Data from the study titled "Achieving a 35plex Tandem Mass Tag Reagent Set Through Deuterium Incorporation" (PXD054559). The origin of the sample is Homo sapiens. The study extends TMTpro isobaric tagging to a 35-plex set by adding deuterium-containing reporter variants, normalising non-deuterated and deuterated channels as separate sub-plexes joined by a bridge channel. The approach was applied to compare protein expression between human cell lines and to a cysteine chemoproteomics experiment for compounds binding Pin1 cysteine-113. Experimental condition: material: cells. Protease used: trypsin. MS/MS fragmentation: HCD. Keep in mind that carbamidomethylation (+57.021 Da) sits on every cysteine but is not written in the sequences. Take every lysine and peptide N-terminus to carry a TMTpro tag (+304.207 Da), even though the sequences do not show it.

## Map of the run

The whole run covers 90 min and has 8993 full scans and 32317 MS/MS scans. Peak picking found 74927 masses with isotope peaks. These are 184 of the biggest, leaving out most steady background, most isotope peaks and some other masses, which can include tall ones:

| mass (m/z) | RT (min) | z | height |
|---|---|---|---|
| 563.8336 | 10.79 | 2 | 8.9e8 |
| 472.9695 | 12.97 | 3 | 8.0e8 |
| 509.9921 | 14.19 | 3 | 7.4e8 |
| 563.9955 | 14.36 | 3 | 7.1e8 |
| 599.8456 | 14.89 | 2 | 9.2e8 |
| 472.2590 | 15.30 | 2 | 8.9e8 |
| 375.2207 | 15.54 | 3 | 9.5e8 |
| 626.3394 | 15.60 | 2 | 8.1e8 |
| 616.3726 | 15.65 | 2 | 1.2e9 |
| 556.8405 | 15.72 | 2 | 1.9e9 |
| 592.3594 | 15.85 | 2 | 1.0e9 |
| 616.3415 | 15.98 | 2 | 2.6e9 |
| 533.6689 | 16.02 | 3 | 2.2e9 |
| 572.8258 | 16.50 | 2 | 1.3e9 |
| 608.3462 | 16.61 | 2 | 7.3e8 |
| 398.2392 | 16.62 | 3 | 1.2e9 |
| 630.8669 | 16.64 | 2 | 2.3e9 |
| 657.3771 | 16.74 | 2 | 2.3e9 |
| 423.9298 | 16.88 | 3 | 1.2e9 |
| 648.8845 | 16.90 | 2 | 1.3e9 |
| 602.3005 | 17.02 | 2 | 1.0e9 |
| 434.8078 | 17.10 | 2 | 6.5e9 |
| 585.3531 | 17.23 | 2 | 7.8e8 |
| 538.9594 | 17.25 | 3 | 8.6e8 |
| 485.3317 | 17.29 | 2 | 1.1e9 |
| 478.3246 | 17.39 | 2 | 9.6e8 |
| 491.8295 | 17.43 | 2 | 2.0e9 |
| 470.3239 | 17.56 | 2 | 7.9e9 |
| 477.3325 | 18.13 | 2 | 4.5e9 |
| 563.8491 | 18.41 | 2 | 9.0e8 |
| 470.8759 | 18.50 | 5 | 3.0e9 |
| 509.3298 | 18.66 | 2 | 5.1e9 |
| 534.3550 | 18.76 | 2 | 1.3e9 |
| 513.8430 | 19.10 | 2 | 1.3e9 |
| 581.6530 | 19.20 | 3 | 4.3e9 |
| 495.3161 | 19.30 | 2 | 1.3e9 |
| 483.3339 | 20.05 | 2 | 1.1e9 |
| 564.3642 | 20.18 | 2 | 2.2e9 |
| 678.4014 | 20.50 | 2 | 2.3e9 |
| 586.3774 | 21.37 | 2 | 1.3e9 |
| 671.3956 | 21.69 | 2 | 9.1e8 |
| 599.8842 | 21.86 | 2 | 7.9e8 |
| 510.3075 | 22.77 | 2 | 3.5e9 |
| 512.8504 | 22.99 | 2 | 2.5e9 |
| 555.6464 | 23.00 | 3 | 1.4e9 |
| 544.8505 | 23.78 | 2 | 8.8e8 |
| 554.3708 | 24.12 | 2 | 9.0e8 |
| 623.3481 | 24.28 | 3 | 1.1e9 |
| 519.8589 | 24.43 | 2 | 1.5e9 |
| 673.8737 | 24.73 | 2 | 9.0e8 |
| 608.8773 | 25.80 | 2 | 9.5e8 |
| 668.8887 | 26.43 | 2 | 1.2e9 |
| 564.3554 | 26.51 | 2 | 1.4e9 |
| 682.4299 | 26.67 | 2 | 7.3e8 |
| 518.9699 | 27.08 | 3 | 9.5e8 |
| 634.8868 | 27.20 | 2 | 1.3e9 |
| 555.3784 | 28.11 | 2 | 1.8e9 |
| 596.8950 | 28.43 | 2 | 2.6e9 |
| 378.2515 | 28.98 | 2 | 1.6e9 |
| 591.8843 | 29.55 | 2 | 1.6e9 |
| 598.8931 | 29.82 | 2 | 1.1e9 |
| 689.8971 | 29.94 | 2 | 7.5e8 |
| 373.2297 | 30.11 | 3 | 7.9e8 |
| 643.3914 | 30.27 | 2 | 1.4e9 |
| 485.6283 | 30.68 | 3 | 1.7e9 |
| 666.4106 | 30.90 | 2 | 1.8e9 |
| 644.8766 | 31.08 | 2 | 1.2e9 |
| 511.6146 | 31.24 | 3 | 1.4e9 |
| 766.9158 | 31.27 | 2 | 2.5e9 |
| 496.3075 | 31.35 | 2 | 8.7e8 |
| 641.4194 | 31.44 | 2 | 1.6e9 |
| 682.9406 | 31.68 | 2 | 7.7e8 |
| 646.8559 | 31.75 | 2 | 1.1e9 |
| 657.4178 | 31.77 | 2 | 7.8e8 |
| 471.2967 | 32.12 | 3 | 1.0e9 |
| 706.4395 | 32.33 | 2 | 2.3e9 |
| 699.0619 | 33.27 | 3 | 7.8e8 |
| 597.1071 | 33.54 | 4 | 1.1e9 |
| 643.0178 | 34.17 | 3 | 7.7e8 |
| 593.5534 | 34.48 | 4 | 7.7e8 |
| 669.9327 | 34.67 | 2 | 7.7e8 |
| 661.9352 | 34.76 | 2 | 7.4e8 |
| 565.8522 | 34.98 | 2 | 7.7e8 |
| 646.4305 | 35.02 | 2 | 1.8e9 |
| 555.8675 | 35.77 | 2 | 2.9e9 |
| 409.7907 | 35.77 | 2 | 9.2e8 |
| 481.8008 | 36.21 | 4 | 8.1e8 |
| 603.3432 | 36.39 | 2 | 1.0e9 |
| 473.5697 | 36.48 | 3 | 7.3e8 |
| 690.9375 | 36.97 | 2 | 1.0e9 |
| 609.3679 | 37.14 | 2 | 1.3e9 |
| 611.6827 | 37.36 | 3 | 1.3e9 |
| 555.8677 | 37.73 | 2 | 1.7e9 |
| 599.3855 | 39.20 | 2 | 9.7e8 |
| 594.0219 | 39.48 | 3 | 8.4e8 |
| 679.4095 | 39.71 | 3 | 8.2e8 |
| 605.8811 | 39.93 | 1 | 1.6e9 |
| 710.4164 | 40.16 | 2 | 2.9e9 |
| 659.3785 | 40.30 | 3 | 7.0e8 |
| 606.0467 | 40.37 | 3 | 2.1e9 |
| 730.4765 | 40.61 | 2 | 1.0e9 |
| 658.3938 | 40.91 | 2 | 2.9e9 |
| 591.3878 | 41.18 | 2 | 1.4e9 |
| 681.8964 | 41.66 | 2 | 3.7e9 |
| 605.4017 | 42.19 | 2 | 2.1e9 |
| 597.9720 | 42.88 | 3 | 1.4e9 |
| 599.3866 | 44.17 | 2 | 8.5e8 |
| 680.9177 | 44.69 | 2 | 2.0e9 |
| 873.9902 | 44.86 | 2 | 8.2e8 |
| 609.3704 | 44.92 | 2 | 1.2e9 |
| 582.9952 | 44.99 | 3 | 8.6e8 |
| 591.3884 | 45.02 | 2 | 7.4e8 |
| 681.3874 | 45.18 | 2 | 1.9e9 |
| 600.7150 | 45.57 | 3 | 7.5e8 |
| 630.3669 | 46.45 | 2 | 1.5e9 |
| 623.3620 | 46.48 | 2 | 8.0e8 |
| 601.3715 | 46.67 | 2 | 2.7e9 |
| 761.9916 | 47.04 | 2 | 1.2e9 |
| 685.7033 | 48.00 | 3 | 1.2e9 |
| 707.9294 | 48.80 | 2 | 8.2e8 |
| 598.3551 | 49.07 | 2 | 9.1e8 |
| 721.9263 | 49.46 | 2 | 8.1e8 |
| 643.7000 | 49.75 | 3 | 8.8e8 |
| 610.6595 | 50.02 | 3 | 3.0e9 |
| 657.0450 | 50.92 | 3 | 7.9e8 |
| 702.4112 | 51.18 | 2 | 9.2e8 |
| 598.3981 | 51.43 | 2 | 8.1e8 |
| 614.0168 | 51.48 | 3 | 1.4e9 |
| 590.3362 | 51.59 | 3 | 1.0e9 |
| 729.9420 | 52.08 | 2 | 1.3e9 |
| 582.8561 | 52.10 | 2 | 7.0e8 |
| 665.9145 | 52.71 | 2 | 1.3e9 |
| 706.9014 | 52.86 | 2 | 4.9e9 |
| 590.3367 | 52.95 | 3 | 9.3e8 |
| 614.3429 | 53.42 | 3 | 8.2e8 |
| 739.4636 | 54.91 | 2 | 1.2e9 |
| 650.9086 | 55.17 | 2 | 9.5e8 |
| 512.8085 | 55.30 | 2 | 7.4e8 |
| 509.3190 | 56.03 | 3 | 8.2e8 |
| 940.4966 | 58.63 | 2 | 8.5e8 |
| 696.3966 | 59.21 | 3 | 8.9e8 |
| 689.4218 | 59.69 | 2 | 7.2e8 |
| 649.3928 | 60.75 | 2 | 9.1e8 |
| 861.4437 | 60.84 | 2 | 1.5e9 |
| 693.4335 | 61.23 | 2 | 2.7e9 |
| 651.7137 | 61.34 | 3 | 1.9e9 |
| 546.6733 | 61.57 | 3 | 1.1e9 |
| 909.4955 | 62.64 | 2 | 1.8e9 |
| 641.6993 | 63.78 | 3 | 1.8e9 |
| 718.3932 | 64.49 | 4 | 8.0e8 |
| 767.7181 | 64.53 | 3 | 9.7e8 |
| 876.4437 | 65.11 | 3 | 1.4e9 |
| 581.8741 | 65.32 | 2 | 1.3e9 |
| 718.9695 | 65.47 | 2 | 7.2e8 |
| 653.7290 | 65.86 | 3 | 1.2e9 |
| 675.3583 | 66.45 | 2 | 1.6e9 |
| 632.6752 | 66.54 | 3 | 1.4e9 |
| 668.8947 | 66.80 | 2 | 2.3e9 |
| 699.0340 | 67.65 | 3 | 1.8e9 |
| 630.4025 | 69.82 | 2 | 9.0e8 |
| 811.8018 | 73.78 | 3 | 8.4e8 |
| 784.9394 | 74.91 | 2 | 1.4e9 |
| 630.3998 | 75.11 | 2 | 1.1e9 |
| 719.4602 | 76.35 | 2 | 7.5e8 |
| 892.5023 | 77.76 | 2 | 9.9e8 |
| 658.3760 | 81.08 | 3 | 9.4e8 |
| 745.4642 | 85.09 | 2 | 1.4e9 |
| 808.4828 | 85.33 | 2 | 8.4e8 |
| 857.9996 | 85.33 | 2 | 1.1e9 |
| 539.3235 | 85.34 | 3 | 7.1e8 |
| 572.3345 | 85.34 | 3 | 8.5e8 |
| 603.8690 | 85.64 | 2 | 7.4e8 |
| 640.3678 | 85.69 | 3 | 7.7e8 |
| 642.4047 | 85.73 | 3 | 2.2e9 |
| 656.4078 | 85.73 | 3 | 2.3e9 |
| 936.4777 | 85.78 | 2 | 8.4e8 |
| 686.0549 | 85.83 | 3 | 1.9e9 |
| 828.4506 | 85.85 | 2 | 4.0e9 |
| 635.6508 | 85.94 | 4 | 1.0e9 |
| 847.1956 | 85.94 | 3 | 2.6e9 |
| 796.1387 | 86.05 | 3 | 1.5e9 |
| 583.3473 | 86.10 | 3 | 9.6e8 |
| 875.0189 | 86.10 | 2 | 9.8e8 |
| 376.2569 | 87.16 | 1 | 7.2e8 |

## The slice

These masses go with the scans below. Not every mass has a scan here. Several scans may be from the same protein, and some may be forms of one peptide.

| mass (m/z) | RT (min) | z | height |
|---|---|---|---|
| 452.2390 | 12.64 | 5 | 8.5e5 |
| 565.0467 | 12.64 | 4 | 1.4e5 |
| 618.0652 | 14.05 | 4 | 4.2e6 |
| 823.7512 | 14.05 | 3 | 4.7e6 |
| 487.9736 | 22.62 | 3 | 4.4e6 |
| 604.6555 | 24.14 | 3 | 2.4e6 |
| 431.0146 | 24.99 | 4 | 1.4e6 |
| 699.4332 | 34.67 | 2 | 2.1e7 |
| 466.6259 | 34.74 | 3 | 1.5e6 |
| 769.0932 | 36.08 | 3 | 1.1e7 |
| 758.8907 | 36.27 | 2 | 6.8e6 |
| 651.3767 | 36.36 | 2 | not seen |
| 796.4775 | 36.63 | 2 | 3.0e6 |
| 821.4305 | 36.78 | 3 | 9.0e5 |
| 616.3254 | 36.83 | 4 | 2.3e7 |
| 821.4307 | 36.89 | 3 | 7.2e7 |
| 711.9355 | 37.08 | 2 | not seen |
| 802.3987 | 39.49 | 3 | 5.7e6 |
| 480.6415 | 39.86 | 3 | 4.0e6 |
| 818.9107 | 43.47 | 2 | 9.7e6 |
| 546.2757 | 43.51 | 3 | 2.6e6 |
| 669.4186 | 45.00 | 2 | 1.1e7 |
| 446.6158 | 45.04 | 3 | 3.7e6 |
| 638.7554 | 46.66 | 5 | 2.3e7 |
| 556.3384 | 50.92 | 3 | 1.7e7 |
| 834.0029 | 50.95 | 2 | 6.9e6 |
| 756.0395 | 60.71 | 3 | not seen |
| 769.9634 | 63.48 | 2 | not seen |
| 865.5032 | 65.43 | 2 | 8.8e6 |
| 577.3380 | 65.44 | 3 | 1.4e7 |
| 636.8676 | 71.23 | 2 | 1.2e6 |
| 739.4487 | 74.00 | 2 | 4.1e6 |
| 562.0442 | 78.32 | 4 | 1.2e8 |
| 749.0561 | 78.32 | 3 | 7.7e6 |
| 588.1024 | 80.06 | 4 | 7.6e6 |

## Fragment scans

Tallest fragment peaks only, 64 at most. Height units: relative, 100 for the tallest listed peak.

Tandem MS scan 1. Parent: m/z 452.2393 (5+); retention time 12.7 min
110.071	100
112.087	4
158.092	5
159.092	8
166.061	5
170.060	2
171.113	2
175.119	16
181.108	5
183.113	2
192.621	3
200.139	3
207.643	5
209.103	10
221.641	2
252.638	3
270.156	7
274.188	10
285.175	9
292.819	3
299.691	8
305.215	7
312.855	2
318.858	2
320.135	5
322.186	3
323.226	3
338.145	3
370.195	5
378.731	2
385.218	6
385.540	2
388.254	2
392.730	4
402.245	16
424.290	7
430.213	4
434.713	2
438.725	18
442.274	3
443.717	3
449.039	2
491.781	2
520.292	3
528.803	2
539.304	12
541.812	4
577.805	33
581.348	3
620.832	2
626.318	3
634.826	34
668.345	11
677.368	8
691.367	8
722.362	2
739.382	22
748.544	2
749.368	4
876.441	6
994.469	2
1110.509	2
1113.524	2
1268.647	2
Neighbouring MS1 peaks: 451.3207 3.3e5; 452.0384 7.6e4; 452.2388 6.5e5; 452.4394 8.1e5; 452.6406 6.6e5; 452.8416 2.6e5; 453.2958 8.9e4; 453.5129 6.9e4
Fragment matches:
y1 +R: 175.119
y2 +V: 274.188
y3 +Q: 402.245
y4 +H: 539.304
y4 2+: 270.156
y5 +E: 668.345
y6 +A: 739.382
y6 2+: 370.195
y7 +H: 876.441
y7 2+: 438.725
y7 3+: 292.819
b1 +H: 442.274
b1 2+: 221.641
b2 2+ +R: 299.691
b3 2+ +W: 392.730
b5 2+ +PT: 491.781
b6 2+ +G: 520.292
b7 2+ +D: 577.805
b7 3+: 385.540
b8 +N: 1268.647
b8 2+: 634.826
b9 2+ +I: 691.367
y1-NH3: 158.092
y3-NH3: 385.218
y6-NH3: 722.362
y7-NH3 2+: 430.213
b2-NH3: 581.348
b8-NH3 2+: 626.318
internal-HA-CO: 181.108
internal-HA: 209.103
internal-HAE-H2O: 320.135
internal-IHA: 322.186
internal-HAE: 338.145
imm(H): 110.071
imm(R-NH3): 112.087
imm(W): 159.092
cleaved tag: 305.215
Peptide call: HRWPTGDNIHAEHQVR
Reliability: secure, 99%

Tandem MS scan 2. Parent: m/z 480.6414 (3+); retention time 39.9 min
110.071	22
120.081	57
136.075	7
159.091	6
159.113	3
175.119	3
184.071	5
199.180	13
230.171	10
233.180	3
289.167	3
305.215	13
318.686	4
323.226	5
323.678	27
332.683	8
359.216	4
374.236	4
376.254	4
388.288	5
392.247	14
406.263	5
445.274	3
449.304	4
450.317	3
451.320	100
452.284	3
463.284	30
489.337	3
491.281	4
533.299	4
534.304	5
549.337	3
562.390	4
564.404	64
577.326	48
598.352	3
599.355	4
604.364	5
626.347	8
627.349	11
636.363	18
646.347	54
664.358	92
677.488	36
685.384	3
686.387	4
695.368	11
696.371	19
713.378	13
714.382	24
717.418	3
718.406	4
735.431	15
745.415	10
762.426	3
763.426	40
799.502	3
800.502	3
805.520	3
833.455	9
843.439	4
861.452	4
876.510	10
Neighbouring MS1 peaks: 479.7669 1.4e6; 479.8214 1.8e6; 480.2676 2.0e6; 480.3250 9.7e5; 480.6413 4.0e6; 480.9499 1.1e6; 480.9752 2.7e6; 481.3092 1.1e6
Fragment matches:
y1 +K: 451.320
y2 +I: 564.404
y3 +L: 677.488
b1 +S: 392.247
b2 +A: 463.284
b3 +N: 577.326
b4 +S: 664.358
b5 +V: 763.426
b6 +L: 876.510
b2-H2O: 445.274
b4-H2O: 646.347
b5-H2O: 745.415
a4: 636.363
a5: 735.431
cleaved tag: 305.215
Peptide call: SANSVLIK
Reliability: secure, 99%

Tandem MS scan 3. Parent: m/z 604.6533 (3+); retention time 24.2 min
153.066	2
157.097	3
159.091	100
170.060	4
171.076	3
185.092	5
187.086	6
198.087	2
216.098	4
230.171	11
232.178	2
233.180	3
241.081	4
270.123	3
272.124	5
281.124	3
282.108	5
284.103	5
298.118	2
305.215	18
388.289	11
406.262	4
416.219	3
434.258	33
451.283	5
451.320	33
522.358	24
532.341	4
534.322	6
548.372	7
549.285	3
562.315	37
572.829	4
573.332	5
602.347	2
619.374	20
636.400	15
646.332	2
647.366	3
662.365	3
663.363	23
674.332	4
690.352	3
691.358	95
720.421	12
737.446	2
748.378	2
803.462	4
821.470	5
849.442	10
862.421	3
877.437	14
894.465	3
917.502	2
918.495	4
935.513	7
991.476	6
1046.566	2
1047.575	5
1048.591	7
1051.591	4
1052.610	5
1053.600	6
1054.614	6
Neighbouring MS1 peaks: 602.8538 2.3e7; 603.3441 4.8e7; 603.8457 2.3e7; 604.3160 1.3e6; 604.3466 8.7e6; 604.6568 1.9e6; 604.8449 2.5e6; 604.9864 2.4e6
Fragment matches: none
Peptide call: not identified

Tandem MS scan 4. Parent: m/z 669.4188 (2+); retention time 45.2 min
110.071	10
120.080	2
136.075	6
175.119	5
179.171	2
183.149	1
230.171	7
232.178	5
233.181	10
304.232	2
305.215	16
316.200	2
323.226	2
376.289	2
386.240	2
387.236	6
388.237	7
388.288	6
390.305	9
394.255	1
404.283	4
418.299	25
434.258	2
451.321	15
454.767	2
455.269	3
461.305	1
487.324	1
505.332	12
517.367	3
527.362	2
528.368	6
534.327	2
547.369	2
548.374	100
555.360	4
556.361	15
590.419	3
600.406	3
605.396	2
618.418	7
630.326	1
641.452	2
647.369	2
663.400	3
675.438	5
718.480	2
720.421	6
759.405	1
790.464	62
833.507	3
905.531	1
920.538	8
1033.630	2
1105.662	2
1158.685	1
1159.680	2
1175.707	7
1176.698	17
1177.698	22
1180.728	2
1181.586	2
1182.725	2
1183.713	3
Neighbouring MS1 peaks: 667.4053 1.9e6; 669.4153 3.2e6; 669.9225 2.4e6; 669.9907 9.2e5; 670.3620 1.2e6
Fragment matches:
y1 +K: 451.321
y2 +P: 548.374
y3 +D: 663.400
y4 +G: 720.421
y5 +L: 833.507
y6 +S: 920.538
b1 +L: 418.299
b2 +S: 505.332
b3 +L: 618.418
b4 +G: 675.438
b5 +D: 790.464
b2-H2O: 487.324
b3-H2O: 600.406
a1: 390.305
a3: 590.419
cleaved tag: 305.215
Peptide call: LSLGDPK
Reliability: secure, 99%

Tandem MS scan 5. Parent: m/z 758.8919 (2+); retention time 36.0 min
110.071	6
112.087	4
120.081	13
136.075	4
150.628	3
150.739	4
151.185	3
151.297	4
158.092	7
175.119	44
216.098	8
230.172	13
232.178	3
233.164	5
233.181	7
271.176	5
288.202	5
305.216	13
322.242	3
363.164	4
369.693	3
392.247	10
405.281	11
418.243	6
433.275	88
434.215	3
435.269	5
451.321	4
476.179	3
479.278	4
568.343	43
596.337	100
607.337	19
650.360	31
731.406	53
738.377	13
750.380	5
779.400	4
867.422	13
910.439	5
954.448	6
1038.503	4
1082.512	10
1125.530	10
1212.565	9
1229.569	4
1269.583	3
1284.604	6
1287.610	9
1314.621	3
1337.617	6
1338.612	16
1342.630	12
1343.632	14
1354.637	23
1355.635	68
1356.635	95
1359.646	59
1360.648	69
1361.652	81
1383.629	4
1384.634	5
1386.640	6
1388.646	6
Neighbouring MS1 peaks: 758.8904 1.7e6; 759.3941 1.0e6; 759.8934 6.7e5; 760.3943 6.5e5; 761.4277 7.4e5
Fragment matches:
y1 +R: 175.119
y2 +L: 288.202
y3 +F: 435.269
y5 +SQ: 650.360
y6 +E: 779.400
y7 +M: 910.439
y8 +Q: 1038.503
y9 +S: 1125.530
b1 +S: 392.247
b2 +S: 479.278
b3 +Q: 607.337
b4 +M: 738.377
b5 +E: 867.422
b6 +S: 954.448
b7 +Q: 1082.512
b8 +F: 1229.569
y1-NH3: 158.092
y2-NH3: 271.176
y3-NH3: 418.243
b8-NH3: 1212.565
p-NH3 2+: 750.380
internal-SQF: 363.164
internal-SQME: 476.179
imm(R-NH3): 112.087
imm(F): 120.081
cleaved tag: 305.216
Peptide call: SSQMESQFLR
Reliability: secure, 99%

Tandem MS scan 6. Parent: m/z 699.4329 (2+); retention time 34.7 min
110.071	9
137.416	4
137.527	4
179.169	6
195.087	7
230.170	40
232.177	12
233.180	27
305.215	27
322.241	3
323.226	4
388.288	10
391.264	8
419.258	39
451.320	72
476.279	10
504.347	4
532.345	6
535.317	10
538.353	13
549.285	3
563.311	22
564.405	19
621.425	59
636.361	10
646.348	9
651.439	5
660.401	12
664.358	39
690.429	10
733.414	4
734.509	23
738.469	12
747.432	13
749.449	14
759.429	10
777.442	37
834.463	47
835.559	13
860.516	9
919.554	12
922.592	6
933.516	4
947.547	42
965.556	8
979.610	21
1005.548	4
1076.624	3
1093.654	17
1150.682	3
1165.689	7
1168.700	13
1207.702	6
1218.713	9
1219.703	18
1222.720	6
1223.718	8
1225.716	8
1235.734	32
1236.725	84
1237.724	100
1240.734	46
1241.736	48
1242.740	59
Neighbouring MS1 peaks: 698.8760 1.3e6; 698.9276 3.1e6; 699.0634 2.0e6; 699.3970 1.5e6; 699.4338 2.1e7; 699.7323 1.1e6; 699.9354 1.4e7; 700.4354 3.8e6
Fragment matches:
y1 +K: 451.320
y2 +L: 564.405
y3 +G: 621.425
y4 +L: 734.509
y5 +T: 835.559
y6 +S: 922.592
y7 +G: 979.610
b1 +N: 419.258
b2 +G: 476.279
b3 +S: 563.311
b4 +T: 664.358
b5 +L: 777.442
b6 +G: 834.463
b7 +L: 947.547
b4-H2O: 646.348
b5-H2O: 759.429
a1: 391.264
a3: 535.317
a4: 636.361
a5: 749.449
a7: 919.554
p-H2O 2+: 690.429
cleaved tag: 305.215
Peptide call: NGSTLGLK
Reliability: secure, 99%

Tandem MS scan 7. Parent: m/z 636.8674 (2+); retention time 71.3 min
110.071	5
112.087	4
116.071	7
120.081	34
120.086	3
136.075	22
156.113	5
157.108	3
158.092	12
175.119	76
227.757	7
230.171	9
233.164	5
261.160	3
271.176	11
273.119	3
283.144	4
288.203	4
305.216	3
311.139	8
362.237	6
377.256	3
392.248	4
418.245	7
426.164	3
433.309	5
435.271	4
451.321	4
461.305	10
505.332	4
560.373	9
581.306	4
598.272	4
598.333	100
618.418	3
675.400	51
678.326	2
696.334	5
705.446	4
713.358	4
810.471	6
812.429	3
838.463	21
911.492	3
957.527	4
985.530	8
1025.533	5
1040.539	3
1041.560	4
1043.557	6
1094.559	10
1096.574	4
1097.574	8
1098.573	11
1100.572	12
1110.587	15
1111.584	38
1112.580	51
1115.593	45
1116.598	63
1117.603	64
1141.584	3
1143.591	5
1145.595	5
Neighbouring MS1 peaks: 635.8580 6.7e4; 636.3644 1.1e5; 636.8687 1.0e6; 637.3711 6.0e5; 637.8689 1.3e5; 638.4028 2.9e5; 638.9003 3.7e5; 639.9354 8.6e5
Fragment matches:
y1 +R: 175.119
y2 +L: 288.203
y3 +F: 435.271
y4 +Y: 598.333
y5 +D: 713.358
y6 +V: 812.429
y7 +V: 911.492
b1 +G: 362.237
b2 +V: 461.305
b3 +V: 560.373
b4 +D: 675.400
b5 +Y: 838.463
b6 +F: 985.530
y1-H2O: 157.108
y1-NH3: 158.092
y2-NH3: 271.176
y3-NH3: 418.245
y4-NH3: 581.306
y5-NH3: 696.334
a2: 433.309
a5: 810.471
internal-FL-CO: 233.164
internal-FL: 261.160
internal-YF-CO: 283.144
internal-YF: 311.139
internal-DYF: 426.164
imm(R-NH3): 112.087
imm(F): 120.081
imm(Y): 136.075
cleaved tag: 305.216
Peptide call: GVVDYFLR
Reliability: secure, 99%

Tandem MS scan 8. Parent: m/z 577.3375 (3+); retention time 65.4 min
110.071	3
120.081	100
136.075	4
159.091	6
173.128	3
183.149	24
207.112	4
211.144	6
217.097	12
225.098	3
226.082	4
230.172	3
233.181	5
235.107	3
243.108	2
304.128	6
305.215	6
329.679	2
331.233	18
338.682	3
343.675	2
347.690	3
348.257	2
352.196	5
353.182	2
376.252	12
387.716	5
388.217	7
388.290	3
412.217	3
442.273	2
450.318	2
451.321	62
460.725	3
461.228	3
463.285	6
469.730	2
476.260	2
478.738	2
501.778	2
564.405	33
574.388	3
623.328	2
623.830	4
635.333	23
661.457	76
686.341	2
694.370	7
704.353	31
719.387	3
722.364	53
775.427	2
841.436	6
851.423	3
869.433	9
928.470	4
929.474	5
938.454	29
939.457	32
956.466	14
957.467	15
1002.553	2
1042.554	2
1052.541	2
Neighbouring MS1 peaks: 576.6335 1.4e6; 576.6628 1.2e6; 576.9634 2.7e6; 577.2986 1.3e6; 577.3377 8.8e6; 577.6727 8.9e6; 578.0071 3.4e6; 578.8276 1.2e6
Fragment matches:
y1 +K: 451.321
y2 +L: 564.405
y3 +P: 661.457
y3 2+: 331.233
b1 +A: 376.252
b2 +S: 463.285
b4 +DG: 635.333
b5 +S: 722.364
b6 +F: 869.433
b7 +S: 956.466
b5-H2O: 704.353
b6-H2O: 851.423
b7-H2O: 938.454
a1: 348.257
a5: 694.370
a6: 841.436
a7: 928.470
internal-LP-CO: 183.149
internal-SF-CO: 207.112
internal-LP: 211.144
internal-SF-H2O: 217.097
internal-SF: 235.107
imm(F): 120.081
cleaved tag: 305.215
b7-H2O 13C: 939.457
b7 13C: 957.467
Peptide call: ASDGSFSLPLK
Reliability: secure, 99%

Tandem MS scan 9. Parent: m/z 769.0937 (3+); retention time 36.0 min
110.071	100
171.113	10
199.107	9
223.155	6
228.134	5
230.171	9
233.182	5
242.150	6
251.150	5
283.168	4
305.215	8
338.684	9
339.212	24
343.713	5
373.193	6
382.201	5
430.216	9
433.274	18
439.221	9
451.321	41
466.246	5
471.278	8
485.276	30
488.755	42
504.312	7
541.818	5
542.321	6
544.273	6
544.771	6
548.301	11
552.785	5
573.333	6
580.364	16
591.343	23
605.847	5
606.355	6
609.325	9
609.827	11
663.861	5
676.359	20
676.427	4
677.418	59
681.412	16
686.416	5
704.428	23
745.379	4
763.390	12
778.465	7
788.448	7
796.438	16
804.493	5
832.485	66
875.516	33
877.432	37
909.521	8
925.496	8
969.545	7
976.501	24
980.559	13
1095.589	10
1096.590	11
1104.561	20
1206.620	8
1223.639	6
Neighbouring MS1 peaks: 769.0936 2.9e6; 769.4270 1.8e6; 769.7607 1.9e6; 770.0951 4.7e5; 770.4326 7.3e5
Fragment matches:
y1 +K: 451.321
y2 +E: 580.364
y3 +P: 677.418
y3 2+: 339.212
y4 +T: 778.465
y5 +P: 875.516
b1 +Q: 433.274
b2 +D: 548.301
b3 +Q: 676.359
b4 +S: 763.390
b5 +N: 877.432
b6 +V: 976.501
b7 +Q: 1104.561
b4-H2O: 745.379
cleaved tag: 305.215
Peptide call: QDQSNVQIAAAPTPEK
Reliability: secure, 99%

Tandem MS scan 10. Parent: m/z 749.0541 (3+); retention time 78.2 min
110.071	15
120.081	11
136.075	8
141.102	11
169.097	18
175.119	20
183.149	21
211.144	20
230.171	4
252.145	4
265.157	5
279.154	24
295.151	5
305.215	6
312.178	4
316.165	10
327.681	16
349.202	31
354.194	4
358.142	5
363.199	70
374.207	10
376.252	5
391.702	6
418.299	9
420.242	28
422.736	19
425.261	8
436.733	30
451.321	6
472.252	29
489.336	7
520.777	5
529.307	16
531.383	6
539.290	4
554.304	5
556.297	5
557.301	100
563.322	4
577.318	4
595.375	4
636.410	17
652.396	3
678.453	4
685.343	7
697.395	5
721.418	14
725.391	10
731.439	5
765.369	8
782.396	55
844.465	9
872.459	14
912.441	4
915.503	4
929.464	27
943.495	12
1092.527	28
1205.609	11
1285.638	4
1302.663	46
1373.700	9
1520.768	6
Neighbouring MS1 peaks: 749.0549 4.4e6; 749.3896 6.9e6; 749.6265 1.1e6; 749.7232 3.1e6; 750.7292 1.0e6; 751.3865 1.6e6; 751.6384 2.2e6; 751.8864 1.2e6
Fragment matches:
y1 +R: 175.119
y2 +H: 312.178
y3 +L: 425.261
y4 +E: 554.304
y5 +M: 685.343
y6 +P: 782.396
y6 2+: 391.702
y7 +F: 929.464
y8 +Y: 1092.527
y9 +L: 1205.609
y10 +P: 1302.663
y11 +A: 1373.700
y12 +F: 1520.768
b1 +D: 420.242
b2 +H: 557.301
b2 2+: 279.154
b3 2+ +P: 327.681
b4 +A: 725.391
b4 2+: 363.199
b5 +F: 872.459
b5 2+: 436.733
b6 +A: 943.495
b6 2+: 472.252
b7 2+ +P: 520.777
b8 2+ +L: 577.318
y2-NH3: 295.151
y6-NH3: 765.369
y7-NH3: 912.441
y10-NH3: 1285.638
b2-H2O: 539.290
b4-H2O 2+: 354.194
a2: 529.307
a4: 697.395
a5: 844.465
a6: 915.503
internal-PA-CO: 141.102
internal-PA: 169.097
internal-PL-CO: 183.149
internal-PL: 211.144
internal-PAF: 316.165
internal-PME: 358.142
internal-PLY: 374.207
imm(H): 110.071
imm(F): 120.081
imm(Y): 136.075
cleaved tag: 305.215
Peptide call: DHPAFAPLYFPMELHR
Reliability: secure, 99%

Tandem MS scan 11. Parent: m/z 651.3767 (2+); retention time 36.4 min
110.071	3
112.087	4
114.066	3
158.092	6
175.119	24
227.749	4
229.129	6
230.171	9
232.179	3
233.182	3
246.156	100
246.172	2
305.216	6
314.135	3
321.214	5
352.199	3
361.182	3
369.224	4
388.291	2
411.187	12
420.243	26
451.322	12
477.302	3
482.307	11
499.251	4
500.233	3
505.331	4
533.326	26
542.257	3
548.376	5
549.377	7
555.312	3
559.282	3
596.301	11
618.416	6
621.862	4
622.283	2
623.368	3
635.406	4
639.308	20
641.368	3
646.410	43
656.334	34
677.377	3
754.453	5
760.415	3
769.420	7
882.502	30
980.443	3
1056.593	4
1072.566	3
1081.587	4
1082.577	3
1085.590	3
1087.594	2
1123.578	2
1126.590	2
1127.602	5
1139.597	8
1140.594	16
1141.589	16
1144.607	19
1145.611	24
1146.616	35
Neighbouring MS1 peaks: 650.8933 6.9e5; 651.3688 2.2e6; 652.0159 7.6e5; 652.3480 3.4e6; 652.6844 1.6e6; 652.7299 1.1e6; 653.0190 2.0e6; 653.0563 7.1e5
Fragment matches:
y1 +R: 175.119
y2 +A: 246.156
y3 +D: 361.182
y5 +PT: 559.282
y6 +P: 656.334
y7 +L: 769.420
y8 +L: 882.502
b1 +D: 420.243
b2 +L: 533.326
b3 +L: 646.410
b7: 1056.593
y1-NH3: 158.092
y2-NH3: 229.129
y5-NH3: 542.257
y6-NH3: 639.308
a2: 505.331
a3: 618.416
internal-PTD: 314.135
internal-PPTD: 411.187
imm(R-NH3): 112.087
cleaved tag: 305.216
Peptide call: DLLPPTDAR
Reliability: probable, 90%

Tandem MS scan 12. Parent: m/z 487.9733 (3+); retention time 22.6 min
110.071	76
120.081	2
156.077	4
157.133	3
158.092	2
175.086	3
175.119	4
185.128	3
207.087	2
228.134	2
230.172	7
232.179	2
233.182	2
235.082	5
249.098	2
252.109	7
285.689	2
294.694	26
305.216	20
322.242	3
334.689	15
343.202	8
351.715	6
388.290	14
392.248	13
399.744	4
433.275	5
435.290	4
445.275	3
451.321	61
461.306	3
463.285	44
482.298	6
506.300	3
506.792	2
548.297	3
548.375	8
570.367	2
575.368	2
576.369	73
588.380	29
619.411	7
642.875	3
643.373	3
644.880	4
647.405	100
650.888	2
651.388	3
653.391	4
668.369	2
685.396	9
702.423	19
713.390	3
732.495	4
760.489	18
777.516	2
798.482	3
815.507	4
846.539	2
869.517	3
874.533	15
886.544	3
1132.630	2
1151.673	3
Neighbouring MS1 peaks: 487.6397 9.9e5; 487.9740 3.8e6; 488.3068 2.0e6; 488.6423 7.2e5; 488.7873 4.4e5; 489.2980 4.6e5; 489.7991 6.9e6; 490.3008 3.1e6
Fragment matches:
y1 +K: 451.321
y2 +H: 588.380
y2 2+: 294.694
y3 +N: 702.423
y3 2+: 351.715
y4 +I: 815.507
y5 +A: 886.544
b1 +S: 392.248
b2 +A: 463.285
b3 +L: 576.369
b4 +A: 647.405
b5 +I: 760.489
b6 +N: 874.533
b7 2+ +H: 506.300
y2-H2O: 570.367
y3-NH3: 685.396
y3-NH3 2+: 343.202
y4-NH3: 798.482
y4-NH3 2+: 399.744
y5-NH3: 869.517
b2-H2O: 445.275
a2: 435.290
a3: 548.375
a4: 619.411
a5: 732.495
a6: 846.539
p-NH3 3+: 482.298
internal-AL-CO: 157.133
internal-AL: 185.128
internal-IN: 228.134
internal-NH: 252.109
imm(H): 110.071
cleaved tag: 305.216
Peptide call: SALAINHK
Reliability: secure, 99%

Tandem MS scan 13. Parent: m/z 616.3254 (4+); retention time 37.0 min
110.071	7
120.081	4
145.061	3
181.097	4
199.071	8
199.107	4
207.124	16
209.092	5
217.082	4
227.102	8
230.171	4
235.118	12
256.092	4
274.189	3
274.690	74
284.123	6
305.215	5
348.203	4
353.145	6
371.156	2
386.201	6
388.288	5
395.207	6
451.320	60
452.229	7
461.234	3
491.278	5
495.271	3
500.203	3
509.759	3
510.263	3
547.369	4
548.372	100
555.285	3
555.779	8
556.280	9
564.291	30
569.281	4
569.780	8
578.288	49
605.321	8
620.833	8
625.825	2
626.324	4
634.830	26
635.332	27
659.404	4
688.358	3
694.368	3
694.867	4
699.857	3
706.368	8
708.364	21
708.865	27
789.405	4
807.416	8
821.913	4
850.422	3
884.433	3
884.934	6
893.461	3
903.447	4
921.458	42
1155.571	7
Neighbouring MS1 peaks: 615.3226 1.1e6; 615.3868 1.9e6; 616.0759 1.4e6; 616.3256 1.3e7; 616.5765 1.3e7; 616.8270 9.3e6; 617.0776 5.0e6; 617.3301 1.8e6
Fragment matches:
y1 +K: 451.320
y2 +P: 548.372
y2 2+: 274.690
b2 +GE: 491.278
b4 +GG: 605.321
b5 +T: 706.368
b6 +T: 807.416
b7 +N: 921.458
b9 +PH: 1155.571
b9 2+: 578.288
b10 2+ +I: 634.830
b11 2+ +F: 708.364
y3-H2O: 659.404
b5-H2O: 688.358
b6-H2O: 789.405
b7-H2O: 903.447
b9-H2O 2+: 569.281
b9-NH3 2+: 569.780
b10-H2O 2+: 625.825
b10-NH3 2+: 626.324
b11-NH3 2+: 699.857
b15-H2O 2+: 884.433
b15-NH3 2+: 884.934
a7: 893.461
internal-GS: 145.061
internal-SE-H2O: 199.071
internal-PE-CO: 199.107
internal-PH-CO: 207.124
internal-PE-H2O: 209.092
internal-SE: 217.082
internal-PE: 227.102
internal-PH: 235.118
internal-PEG: 284.123
internal-PHI: 348.203
internal-PEGS: 371.156
internal-PHIF: 495.271
imm(H): 110.071
imm(F): 120.081
cleaved tag: 305.215
b10 2+ 13C: 635.332
b11 2+ 13C: 708.865
Peptide call: GEGGTTNPHIFPEGSEPK
Reliability: secure, 99%

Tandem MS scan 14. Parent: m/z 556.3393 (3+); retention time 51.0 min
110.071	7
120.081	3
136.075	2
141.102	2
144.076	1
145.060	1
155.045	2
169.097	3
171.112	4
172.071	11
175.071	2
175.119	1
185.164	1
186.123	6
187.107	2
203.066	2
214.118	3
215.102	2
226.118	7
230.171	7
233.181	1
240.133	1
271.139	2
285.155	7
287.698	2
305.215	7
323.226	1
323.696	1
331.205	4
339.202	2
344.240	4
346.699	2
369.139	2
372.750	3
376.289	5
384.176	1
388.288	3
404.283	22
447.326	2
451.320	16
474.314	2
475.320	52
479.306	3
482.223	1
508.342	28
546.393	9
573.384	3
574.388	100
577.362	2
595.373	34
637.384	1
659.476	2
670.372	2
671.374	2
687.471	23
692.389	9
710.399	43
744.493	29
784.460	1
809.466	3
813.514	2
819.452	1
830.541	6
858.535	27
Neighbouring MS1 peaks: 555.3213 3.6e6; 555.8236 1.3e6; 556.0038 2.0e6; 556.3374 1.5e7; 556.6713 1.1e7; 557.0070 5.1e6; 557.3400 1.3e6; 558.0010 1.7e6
Fragment matches:
y1 +K: 451.320
y2 +G: 508.342
y3 +S: 595.373
y4 +D: 710.399
y5 +V: 809.466
b1 +V: 404.283
b2 +A: 475.320
b3 +V: 574.388
b4 +L: 687.471
b5 +G: 744.493
b6 +N: 858.535
y3-H2O: 577.362
y4-H2O: 692.389
y4-H2O 2+: 346.699
a1: 376.289
a2: 447.326
a3: 546.393
a4: 659.476
a6: 830.541
internal-GN-CO: 144.076
internal-SG: 145.060
internal-AV: 171.112
internal-GN: 172.071
internal-DS-CO: 175.071
internal-NV-CO: 186.123
internal-VD-CO: 187.107
internal-DS: 203.066
internal-NV: 214.118
internal-VD: 215.102
internal-GNV: 271.139
internal-LGN: 285.155
cleaved tag: 305.215
Peptide call: VAVLGNVDSGK
Reliability: secure, 99%

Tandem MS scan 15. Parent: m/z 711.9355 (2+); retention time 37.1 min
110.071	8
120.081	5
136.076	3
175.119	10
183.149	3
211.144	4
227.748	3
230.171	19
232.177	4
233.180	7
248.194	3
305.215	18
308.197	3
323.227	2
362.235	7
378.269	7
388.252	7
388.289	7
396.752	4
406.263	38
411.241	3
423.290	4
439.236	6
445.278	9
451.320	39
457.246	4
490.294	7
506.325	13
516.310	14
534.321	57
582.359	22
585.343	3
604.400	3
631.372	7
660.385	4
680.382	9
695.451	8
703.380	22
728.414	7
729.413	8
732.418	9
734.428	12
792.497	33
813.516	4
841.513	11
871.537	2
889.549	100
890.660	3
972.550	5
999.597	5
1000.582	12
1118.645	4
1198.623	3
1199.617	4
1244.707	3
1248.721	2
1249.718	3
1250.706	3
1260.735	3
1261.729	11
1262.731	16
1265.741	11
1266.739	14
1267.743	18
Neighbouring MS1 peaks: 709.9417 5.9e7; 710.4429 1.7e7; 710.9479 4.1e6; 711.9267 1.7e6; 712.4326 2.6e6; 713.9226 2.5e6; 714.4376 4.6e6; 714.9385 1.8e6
Fragment matches:
y1 +K: 451.320
y2 +M: 582.359
y3 +L: 695.451
y4 +P: 792.497
y4 2+: 396.752
y5 +P: 889.549
y5 2+: 445.278
b1 +T: 406.263
b2 +Q: 534.321
b3 +P: 631.372
b5 +PL: 841.513
b6 +M: 972.550
y6-NH3: 1000.582
b2-H2O: 516.310
a1: 378.269
a2: 506.325
a5: 813.516
internal-PL-CO: 183.149
internal-PL: 211.144
internal-PPL: 308.197
internal-PPLM: 439.236
cleaved tag: 305.215
Peptide call: TQPPLMK
Reliability: secure, 99%

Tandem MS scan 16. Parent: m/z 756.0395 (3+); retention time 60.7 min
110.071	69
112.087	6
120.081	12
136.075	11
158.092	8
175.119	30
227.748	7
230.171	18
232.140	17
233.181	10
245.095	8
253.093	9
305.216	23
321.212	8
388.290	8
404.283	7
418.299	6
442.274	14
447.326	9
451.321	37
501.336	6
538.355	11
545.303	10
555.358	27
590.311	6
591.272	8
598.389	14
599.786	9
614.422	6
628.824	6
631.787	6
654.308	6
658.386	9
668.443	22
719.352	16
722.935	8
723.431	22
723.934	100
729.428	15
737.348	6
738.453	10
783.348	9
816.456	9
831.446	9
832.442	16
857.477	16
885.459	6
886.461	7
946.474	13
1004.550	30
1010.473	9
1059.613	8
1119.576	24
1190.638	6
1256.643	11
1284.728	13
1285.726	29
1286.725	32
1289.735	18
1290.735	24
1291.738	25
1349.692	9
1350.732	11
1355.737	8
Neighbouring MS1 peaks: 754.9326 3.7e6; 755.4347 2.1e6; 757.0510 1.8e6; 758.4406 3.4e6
Fragment matches:
y1 +R: 175.119
y2 +G: 232.140
y5 +ALE: 545.303
y6 +L: 658.386
y7 +A: 729.428
y8 +Q: 857.477
y9 +F: 1004.550
y10 +D: 1119.576
y11 +H: 1256.643
y11 2+: 628.824
b3 +SM(ox)D: 654.308
b4 +E: 783.348
b6 +LN: 1010.473
b8 2+ +HD: 631.787
y1-NH3: 158.092
b3-CH4SO: 590.311
b4-CH4SO: 719.352
b6-CH4SO: 946.474
imm(H): 110.071
imm(R-NH3): 112.087
imm(F): 120.081
cleaved tag: 305.216
Peptide call: SM(ox)DELNHDFQALALEGR
Reliability: secure, 99%

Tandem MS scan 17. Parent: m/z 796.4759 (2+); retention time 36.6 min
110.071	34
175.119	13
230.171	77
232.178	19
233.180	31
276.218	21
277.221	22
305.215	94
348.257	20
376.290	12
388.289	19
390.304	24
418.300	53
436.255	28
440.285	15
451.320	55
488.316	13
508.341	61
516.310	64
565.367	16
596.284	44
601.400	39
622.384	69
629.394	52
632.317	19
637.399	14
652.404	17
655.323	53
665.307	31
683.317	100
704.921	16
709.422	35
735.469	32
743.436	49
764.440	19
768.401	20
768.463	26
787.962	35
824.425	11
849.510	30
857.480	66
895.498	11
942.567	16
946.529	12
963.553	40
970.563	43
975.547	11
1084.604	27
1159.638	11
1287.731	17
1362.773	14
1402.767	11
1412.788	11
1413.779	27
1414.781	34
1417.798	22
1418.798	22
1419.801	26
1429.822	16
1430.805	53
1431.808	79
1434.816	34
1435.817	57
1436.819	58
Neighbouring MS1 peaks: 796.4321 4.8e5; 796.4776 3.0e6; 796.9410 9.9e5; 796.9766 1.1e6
Fragment matches:
y1 +K: 451.320
y2 +G: 508.341
y3 +N: 622.384
y4 +L: 735.469
y5 +N: 849.510
y6 +N: 963.553
b2 +PN: 516.310
b3 +L: 629.394
b4 +N: 743.436
b5 +N: 857.480
b6 +L: 970.563
b7 +N: 1084.604
y6-NH3: 946.529
a2: 488.316
a3: 601.400
a6: 942.567
p-NH3 2+: 787.962
cleaved tag: 305.215
Peptide call: PNLNNLNGK
Reliability: secure, 99%

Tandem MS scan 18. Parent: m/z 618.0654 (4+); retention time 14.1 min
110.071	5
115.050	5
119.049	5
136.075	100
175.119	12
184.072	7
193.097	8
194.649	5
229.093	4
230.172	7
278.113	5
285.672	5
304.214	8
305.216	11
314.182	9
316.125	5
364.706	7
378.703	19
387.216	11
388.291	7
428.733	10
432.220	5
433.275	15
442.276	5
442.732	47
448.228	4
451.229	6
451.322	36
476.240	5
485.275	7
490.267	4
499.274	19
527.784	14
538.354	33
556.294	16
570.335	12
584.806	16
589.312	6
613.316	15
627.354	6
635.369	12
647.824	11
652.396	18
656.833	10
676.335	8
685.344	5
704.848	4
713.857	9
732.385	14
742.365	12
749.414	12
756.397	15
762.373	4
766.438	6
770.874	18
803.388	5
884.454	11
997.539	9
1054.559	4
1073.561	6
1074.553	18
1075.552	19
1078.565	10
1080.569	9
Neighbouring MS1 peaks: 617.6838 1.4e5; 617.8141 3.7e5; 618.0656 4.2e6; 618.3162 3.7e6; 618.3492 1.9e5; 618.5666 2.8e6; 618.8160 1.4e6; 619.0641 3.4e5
Fragment matches:
y1 +K: 451.322
y2 +S: 538.354
y3 +N: 652.396
y4 +N: 766.438
b1 +Q: 433.275
b2 +H: 570.335
b2 2+: 285.672
b3 +G: 627.354
b3 2+: 314.182
b4 +E: 756.397
b4 2+: 378.703
b5 +Q: 884.454
b5 2+: 442.732
b6 +L: 997.539
b6 2+: 499.274
b7 +G: 1054.559
b7 2+: 527.784
b8 2+ +G: 556.294
b9 2+ +G: 584.806
b10 2+ +G: 613.316
b11 2+ +S: 656.833
b12 2+ +G: 685.344
b13 2+ +G: 713.857
b14 2+ +G: 742.365
b15 2+ +G: 770.874
y3-NH3: 635.369
y4-NH3: 749.414
b6-H2O 2+: 490.267
b11-H2O 2+: 647.824
b12-H2O 2+: 676.335
b13-H2O 2+: 704.848
internal-GG: 115.050
internal-NN: 229.093
internal-YN: 278.113
internal-NNS: 316.125
imm(H): 110.071
imm(Y): 136.075
cleaved tag: 305.216
Peptide call: QHGEQLGGGGSGGGGYNNSK
Reliability: secure, 99%

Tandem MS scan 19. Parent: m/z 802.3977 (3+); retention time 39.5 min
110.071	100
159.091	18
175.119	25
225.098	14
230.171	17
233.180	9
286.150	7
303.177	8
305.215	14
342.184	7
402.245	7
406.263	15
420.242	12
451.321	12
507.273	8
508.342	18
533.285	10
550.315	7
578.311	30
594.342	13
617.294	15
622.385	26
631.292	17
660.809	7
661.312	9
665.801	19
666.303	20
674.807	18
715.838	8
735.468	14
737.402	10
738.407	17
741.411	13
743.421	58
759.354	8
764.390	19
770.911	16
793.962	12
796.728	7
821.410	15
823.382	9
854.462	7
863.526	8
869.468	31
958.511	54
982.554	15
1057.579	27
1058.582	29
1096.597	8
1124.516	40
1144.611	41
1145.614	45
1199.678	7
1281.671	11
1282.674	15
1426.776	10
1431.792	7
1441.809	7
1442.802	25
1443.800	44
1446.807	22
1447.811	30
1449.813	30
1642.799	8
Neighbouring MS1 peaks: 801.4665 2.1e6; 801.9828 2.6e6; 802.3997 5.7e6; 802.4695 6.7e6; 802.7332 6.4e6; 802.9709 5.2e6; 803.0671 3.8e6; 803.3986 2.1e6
Fragment matches:
y1 +R: 175.119
y2 +Q: 303.177
y3 +V: 402.245
y4 +M: 533.285
y6 +PI: 743.421
y8 +SQ: 958.511
y9 +V: 1057.579
y10 +S: 1144.611
y11 +H: 1281.671
b1 +D: 420.242
b2 +S: 507.273
b3 +A: 578.311
b4 +W: 764.390
b5 +G: 821.410
b8 +TSD: 1124.516
b9 2+ +H: 631.292
b10 2+ +S: 674.807
y2-NH3: 286.150
b10-H2O 2+: 665.801
a3: 550.315
p-NH3 3+: 796.728
internal-HS: 225.098
internal-PIM: 342.184
imm(H): 110.071
imm(W): 159.091
cleaved tag: 305.215
b10-H2O 2+ 13C: 666.303
y9 13C: 1058.582
y10 13C: 1145.614
y11 13C: 1282.674
Peptide call: DSAWGTSDHSVSQPIMVQR
Reliability: secure, 99%
Probably mixed in: TSTFQINGK (2+, m/z 802.47): y1 451.321, y2 508.342, b3 594.342, y3 622.385, y4 735.468, b4 741.411, y5 863.526, b5 869.468, b6 982.554, b7 1096.597

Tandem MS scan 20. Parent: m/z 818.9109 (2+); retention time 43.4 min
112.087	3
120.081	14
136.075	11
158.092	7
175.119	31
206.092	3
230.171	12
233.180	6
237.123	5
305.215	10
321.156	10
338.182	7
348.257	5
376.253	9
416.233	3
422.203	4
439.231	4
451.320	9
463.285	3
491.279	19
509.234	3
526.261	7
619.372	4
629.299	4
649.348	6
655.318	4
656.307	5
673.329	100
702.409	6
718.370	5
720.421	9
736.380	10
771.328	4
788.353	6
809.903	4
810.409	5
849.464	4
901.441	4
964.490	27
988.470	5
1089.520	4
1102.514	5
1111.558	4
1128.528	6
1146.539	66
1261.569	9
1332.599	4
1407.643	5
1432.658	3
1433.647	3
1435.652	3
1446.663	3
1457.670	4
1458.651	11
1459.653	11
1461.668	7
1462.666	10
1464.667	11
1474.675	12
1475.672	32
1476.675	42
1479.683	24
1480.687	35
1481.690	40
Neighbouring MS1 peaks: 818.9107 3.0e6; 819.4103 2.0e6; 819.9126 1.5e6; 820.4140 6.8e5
Fragment matches:
y1 +R: 175.119
y2 +Y: 338.182
y3 +T: 439.231
y4 +S: 526.261
y5 +F: 673.329
y6 +D: 788.353
y7 +L: 901.441
y8 +S: 988.470
y9 +T: 1089.520
y10 +G: 1146.539
y11 +D: 1261.569
b1 +A: 376.253
b2 +D: 491.279
b4 +GT: 649.348
b5 +S: 736.380
b6 +L: 849.464
b7 +D: 964.490
b8 +F: 1111.558
y1-NH3: 158.092
y2-NH3: 321.156
y3-NH3: 422.203
y4-NH3: 509.234
y5-H2O: 655.318
y5-NH3: 656.307
y6-NH3: 771.328
y10-H2O: 1128.528
b5-H2O: 718.370
a1: 348.257
a2: 463.285
p-H2O 2+: 809.903
imm(R-NH3): 112.087
imm(F): 120.081
imm(Y): 136.075
cleaved tag: 305.215
p-H2O 2+ 13C: 810.409
Peptide call: ADGTSLDFSTYR
Reliability: secure, 99%

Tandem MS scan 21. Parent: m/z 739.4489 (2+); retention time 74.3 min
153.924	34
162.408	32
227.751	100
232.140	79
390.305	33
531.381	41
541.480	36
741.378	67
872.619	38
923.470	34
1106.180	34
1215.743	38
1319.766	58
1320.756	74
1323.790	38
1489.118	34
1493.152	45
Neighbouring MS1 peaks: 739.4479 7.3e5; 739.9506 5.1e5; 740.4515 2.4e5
Fragment matches: none
Peptide call: none found

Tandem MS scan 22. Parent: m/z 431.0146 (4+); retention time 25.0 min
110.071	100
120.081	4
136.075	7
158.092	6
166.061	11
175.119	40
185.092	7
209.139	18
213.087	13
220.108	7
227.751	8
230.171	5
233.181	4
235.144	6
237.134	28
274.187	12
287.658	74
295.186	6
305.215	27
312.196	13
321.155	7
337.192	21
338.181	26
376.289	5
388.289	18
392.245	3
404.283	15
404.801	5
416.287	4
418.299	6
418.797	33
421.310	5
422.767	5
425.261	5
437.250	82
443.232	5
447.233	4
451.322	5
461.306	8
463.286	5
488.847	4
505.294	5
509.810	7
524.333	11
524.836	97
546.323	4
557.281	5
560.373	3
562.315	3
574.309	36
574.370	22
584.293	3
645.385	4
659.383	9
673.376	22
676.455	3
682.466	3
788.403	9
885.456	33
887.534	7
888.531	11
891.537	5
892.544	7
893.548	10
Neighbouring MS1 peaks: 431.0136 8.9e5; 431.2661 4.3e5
Fragment matches:
y1 +R: 175.119
y2 +Y: 338.181
y3 +V: 437.250
y4 +H: 574.309
y4 2+: 287.658
y5 +V: 673.376
y5 2+: 337.192
y6 +D: 788.403
y7 +P: 885.456
y7 2+: 443.232
y8 2+ +K: 659.383
b1 +V: 404.283
b2 2+ +K: 418.797
b4 2+ +PD: 524.836
b5 2+ +V: 574.370
y1-NH3: 158.092
y2-NH3: 321.155
y4-NH3: 557.281
a1: 376.289
internal-PD-CO: 185.092
internal-VH-CO: 209.139
internal-PD: 213.087
internal-VH: 237.134
internal-KPD: 645.385
imm(H): 110.071
imm(Y): 136.075
cleaved tag: 305.215
Peptide call: VKPDVHVYR
Reliability: secure, 99%

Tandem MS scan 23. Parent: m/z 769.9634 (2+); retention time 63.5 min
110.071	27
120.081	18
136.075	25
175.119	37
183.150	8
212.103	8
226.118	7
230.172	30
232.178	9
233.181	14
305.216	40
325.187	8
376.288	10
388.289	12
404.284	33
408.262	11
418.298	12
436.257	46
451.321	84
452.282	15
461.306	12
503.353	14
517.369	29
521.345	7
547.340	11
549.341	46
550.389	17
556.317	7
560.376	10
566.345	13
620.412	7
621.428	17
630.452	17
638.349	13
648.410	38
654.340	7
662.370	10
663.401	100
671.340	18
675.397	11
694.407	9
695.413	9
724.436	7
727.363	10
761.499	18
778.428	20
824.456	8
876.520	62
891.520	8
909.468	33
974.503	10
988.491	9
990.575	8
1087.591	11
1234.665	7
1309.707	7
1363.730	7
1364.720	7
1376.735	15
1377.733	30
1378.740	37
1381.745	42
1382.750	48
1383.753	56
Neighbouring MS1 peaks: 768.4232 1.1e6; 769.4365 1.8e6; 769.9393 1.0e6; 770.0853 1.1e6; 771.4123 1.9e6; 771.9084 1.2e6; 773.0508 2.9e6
Fragment matches:
y1 +K: 451.321
y2 +D: 566.345
y3 +P: 663.401
y4 +D: 778.428
y5 +I: 891.520
y6 +V: 990.575
b1 +M: 436.257
b2 +L: 549.341
b3 +V: 648.410
b4 +I: 761.499
b5 +D: 876.520
a1: 408.262
a2: 521.345
a3: 620.412
cleaved tag: 305.216
Peptide call: MLVIDPDK
Reliability: secure, 99%

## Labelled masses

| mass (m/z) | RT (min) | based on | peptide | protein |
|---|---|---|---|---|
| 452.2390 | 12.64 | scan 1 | HRWPTGDNIHAEHQVR | PUM1 |
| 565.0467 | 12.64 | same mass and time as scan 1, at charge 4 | HRWPTGDNIHAEHQVR | PUM1 |
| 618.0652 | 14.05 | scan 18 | QHGEQLGGGGSGGGGYNNSK | PUM1 |
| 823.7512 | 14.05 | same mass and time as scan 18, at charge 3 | QHGEQLGGGGSGGGGYNNSK | PUM1 |
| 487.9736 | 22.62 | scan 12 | SALAINHK | CTPS1 (or a close relative) |
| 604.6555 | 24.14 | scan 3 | unknown | - |
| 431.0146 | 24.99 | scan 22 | VKPDVHVYR | NECAP2 |
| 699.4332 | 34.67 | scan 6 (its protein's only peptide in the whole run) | NGSTLGLK | USP36 (rests on one peptide) |
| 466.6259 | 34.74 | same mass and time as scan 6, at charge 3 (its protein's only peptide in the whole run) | NGSTLGLK | USP36 (rests on one peptide) |
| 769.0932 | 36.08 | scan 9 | QDQSNVQIAAAPTPEK | KNL1 |
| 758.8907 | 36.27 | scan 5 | SSQMESQFLR | KNL1 |
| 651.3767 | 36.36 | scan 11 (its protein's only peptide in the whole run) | DLLPPTDAR | OSBPL6 (rests on one peptide) |
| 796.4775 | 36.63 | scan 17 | PNLNNLNGK | KNL1 |
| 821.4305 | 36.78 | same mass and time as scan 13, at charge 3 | GEGGTTNPHIFPEGSEPK | OTUB1 |
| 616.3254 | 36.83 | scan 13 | GEGGTTNPHIFPEGSEPK | OTUB1 |
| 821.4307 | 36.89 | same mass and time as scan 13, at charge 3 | GEGGTTNPHIFPEGSEPK | OTUB1 |
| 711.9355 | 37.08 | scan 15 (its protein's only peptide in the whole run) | TQPPLMK | ACTR10 (rests on one peptide) |
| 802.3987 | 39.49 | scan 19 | DSAWGTSDHSVSQPIMVQR | PUM1 |
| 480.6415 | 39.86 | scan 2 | SANSVLIK | KNL1 |
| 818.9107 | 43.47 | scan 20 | ADGTSLDFSTYR | KNL1 |
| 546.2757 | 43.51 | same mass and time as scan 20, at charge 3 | ADGTSLDFSTYR | KNL1 |
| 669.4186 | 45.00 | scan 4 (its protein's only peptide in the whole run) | LSLGDPK | IRS1 (rests on one peptide) |
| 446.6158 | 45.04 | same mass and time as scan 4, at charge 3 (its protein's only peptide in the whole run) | LSLGDPK | IRS1 (rests on one peptide) |
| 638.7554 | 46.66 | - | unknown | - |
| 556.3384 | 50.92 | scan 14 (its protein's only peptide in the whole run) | VAVLGNVDSGK | GTPBP2 (rests on one peptide) |
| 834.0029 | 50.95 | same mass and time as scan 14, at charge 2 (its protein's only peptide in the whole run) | VAVLGNVDSGK | GTPBP2 (rests on one peptide) |
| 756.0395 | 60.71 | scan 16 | SM(ox)DELNHDFQALALEGR | PUM1 |
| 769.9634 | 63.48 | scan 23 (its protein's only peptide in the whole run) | MLVIDPDK | MAPK9 (rests on one peptide) |
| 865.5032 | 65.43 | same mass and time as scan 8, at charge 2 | ASDGSFSLPLK | NFKB2 |
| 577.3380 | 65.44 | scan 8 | ASDGSFSLPLK | NFKB2 |
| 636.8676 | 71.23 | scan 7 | GVVDYFLR | CTPS1 |
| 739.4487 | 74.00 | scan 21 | unknown | - |
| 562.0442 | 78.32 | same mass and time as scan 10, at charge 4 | DHPAFAPLYFPMELHR | HMOX2 |
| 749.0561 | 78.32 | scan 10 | DHPAFAPLYFPMELHR | HMOX2 |
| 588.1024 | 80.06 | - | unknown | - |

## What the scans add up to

- Scans 1, 16, 18 and 19: 4 peptides of Pumilio homolog 1 (PUM1, Q14671). These scans cover residues 88-140 and 174-192 of its 1186 residues.
- Scans 2, 5, 9, 17 and 20: 5 peptides of Outer kinetochore KNL1 complex subunit KNL1 (KNL1, Q8NG31). These scans cover residues 527-542, 1585-1593, 1831-1838 and 1856-1877 of its 2342 residues.
- Scans 7 and 12: 2 peptides of CTP synthase 1 (CTPS1, P17812). These scans cover residues 261-268 and 324-331 of its 591 residues. 1 of the peptides could also come from a close relative.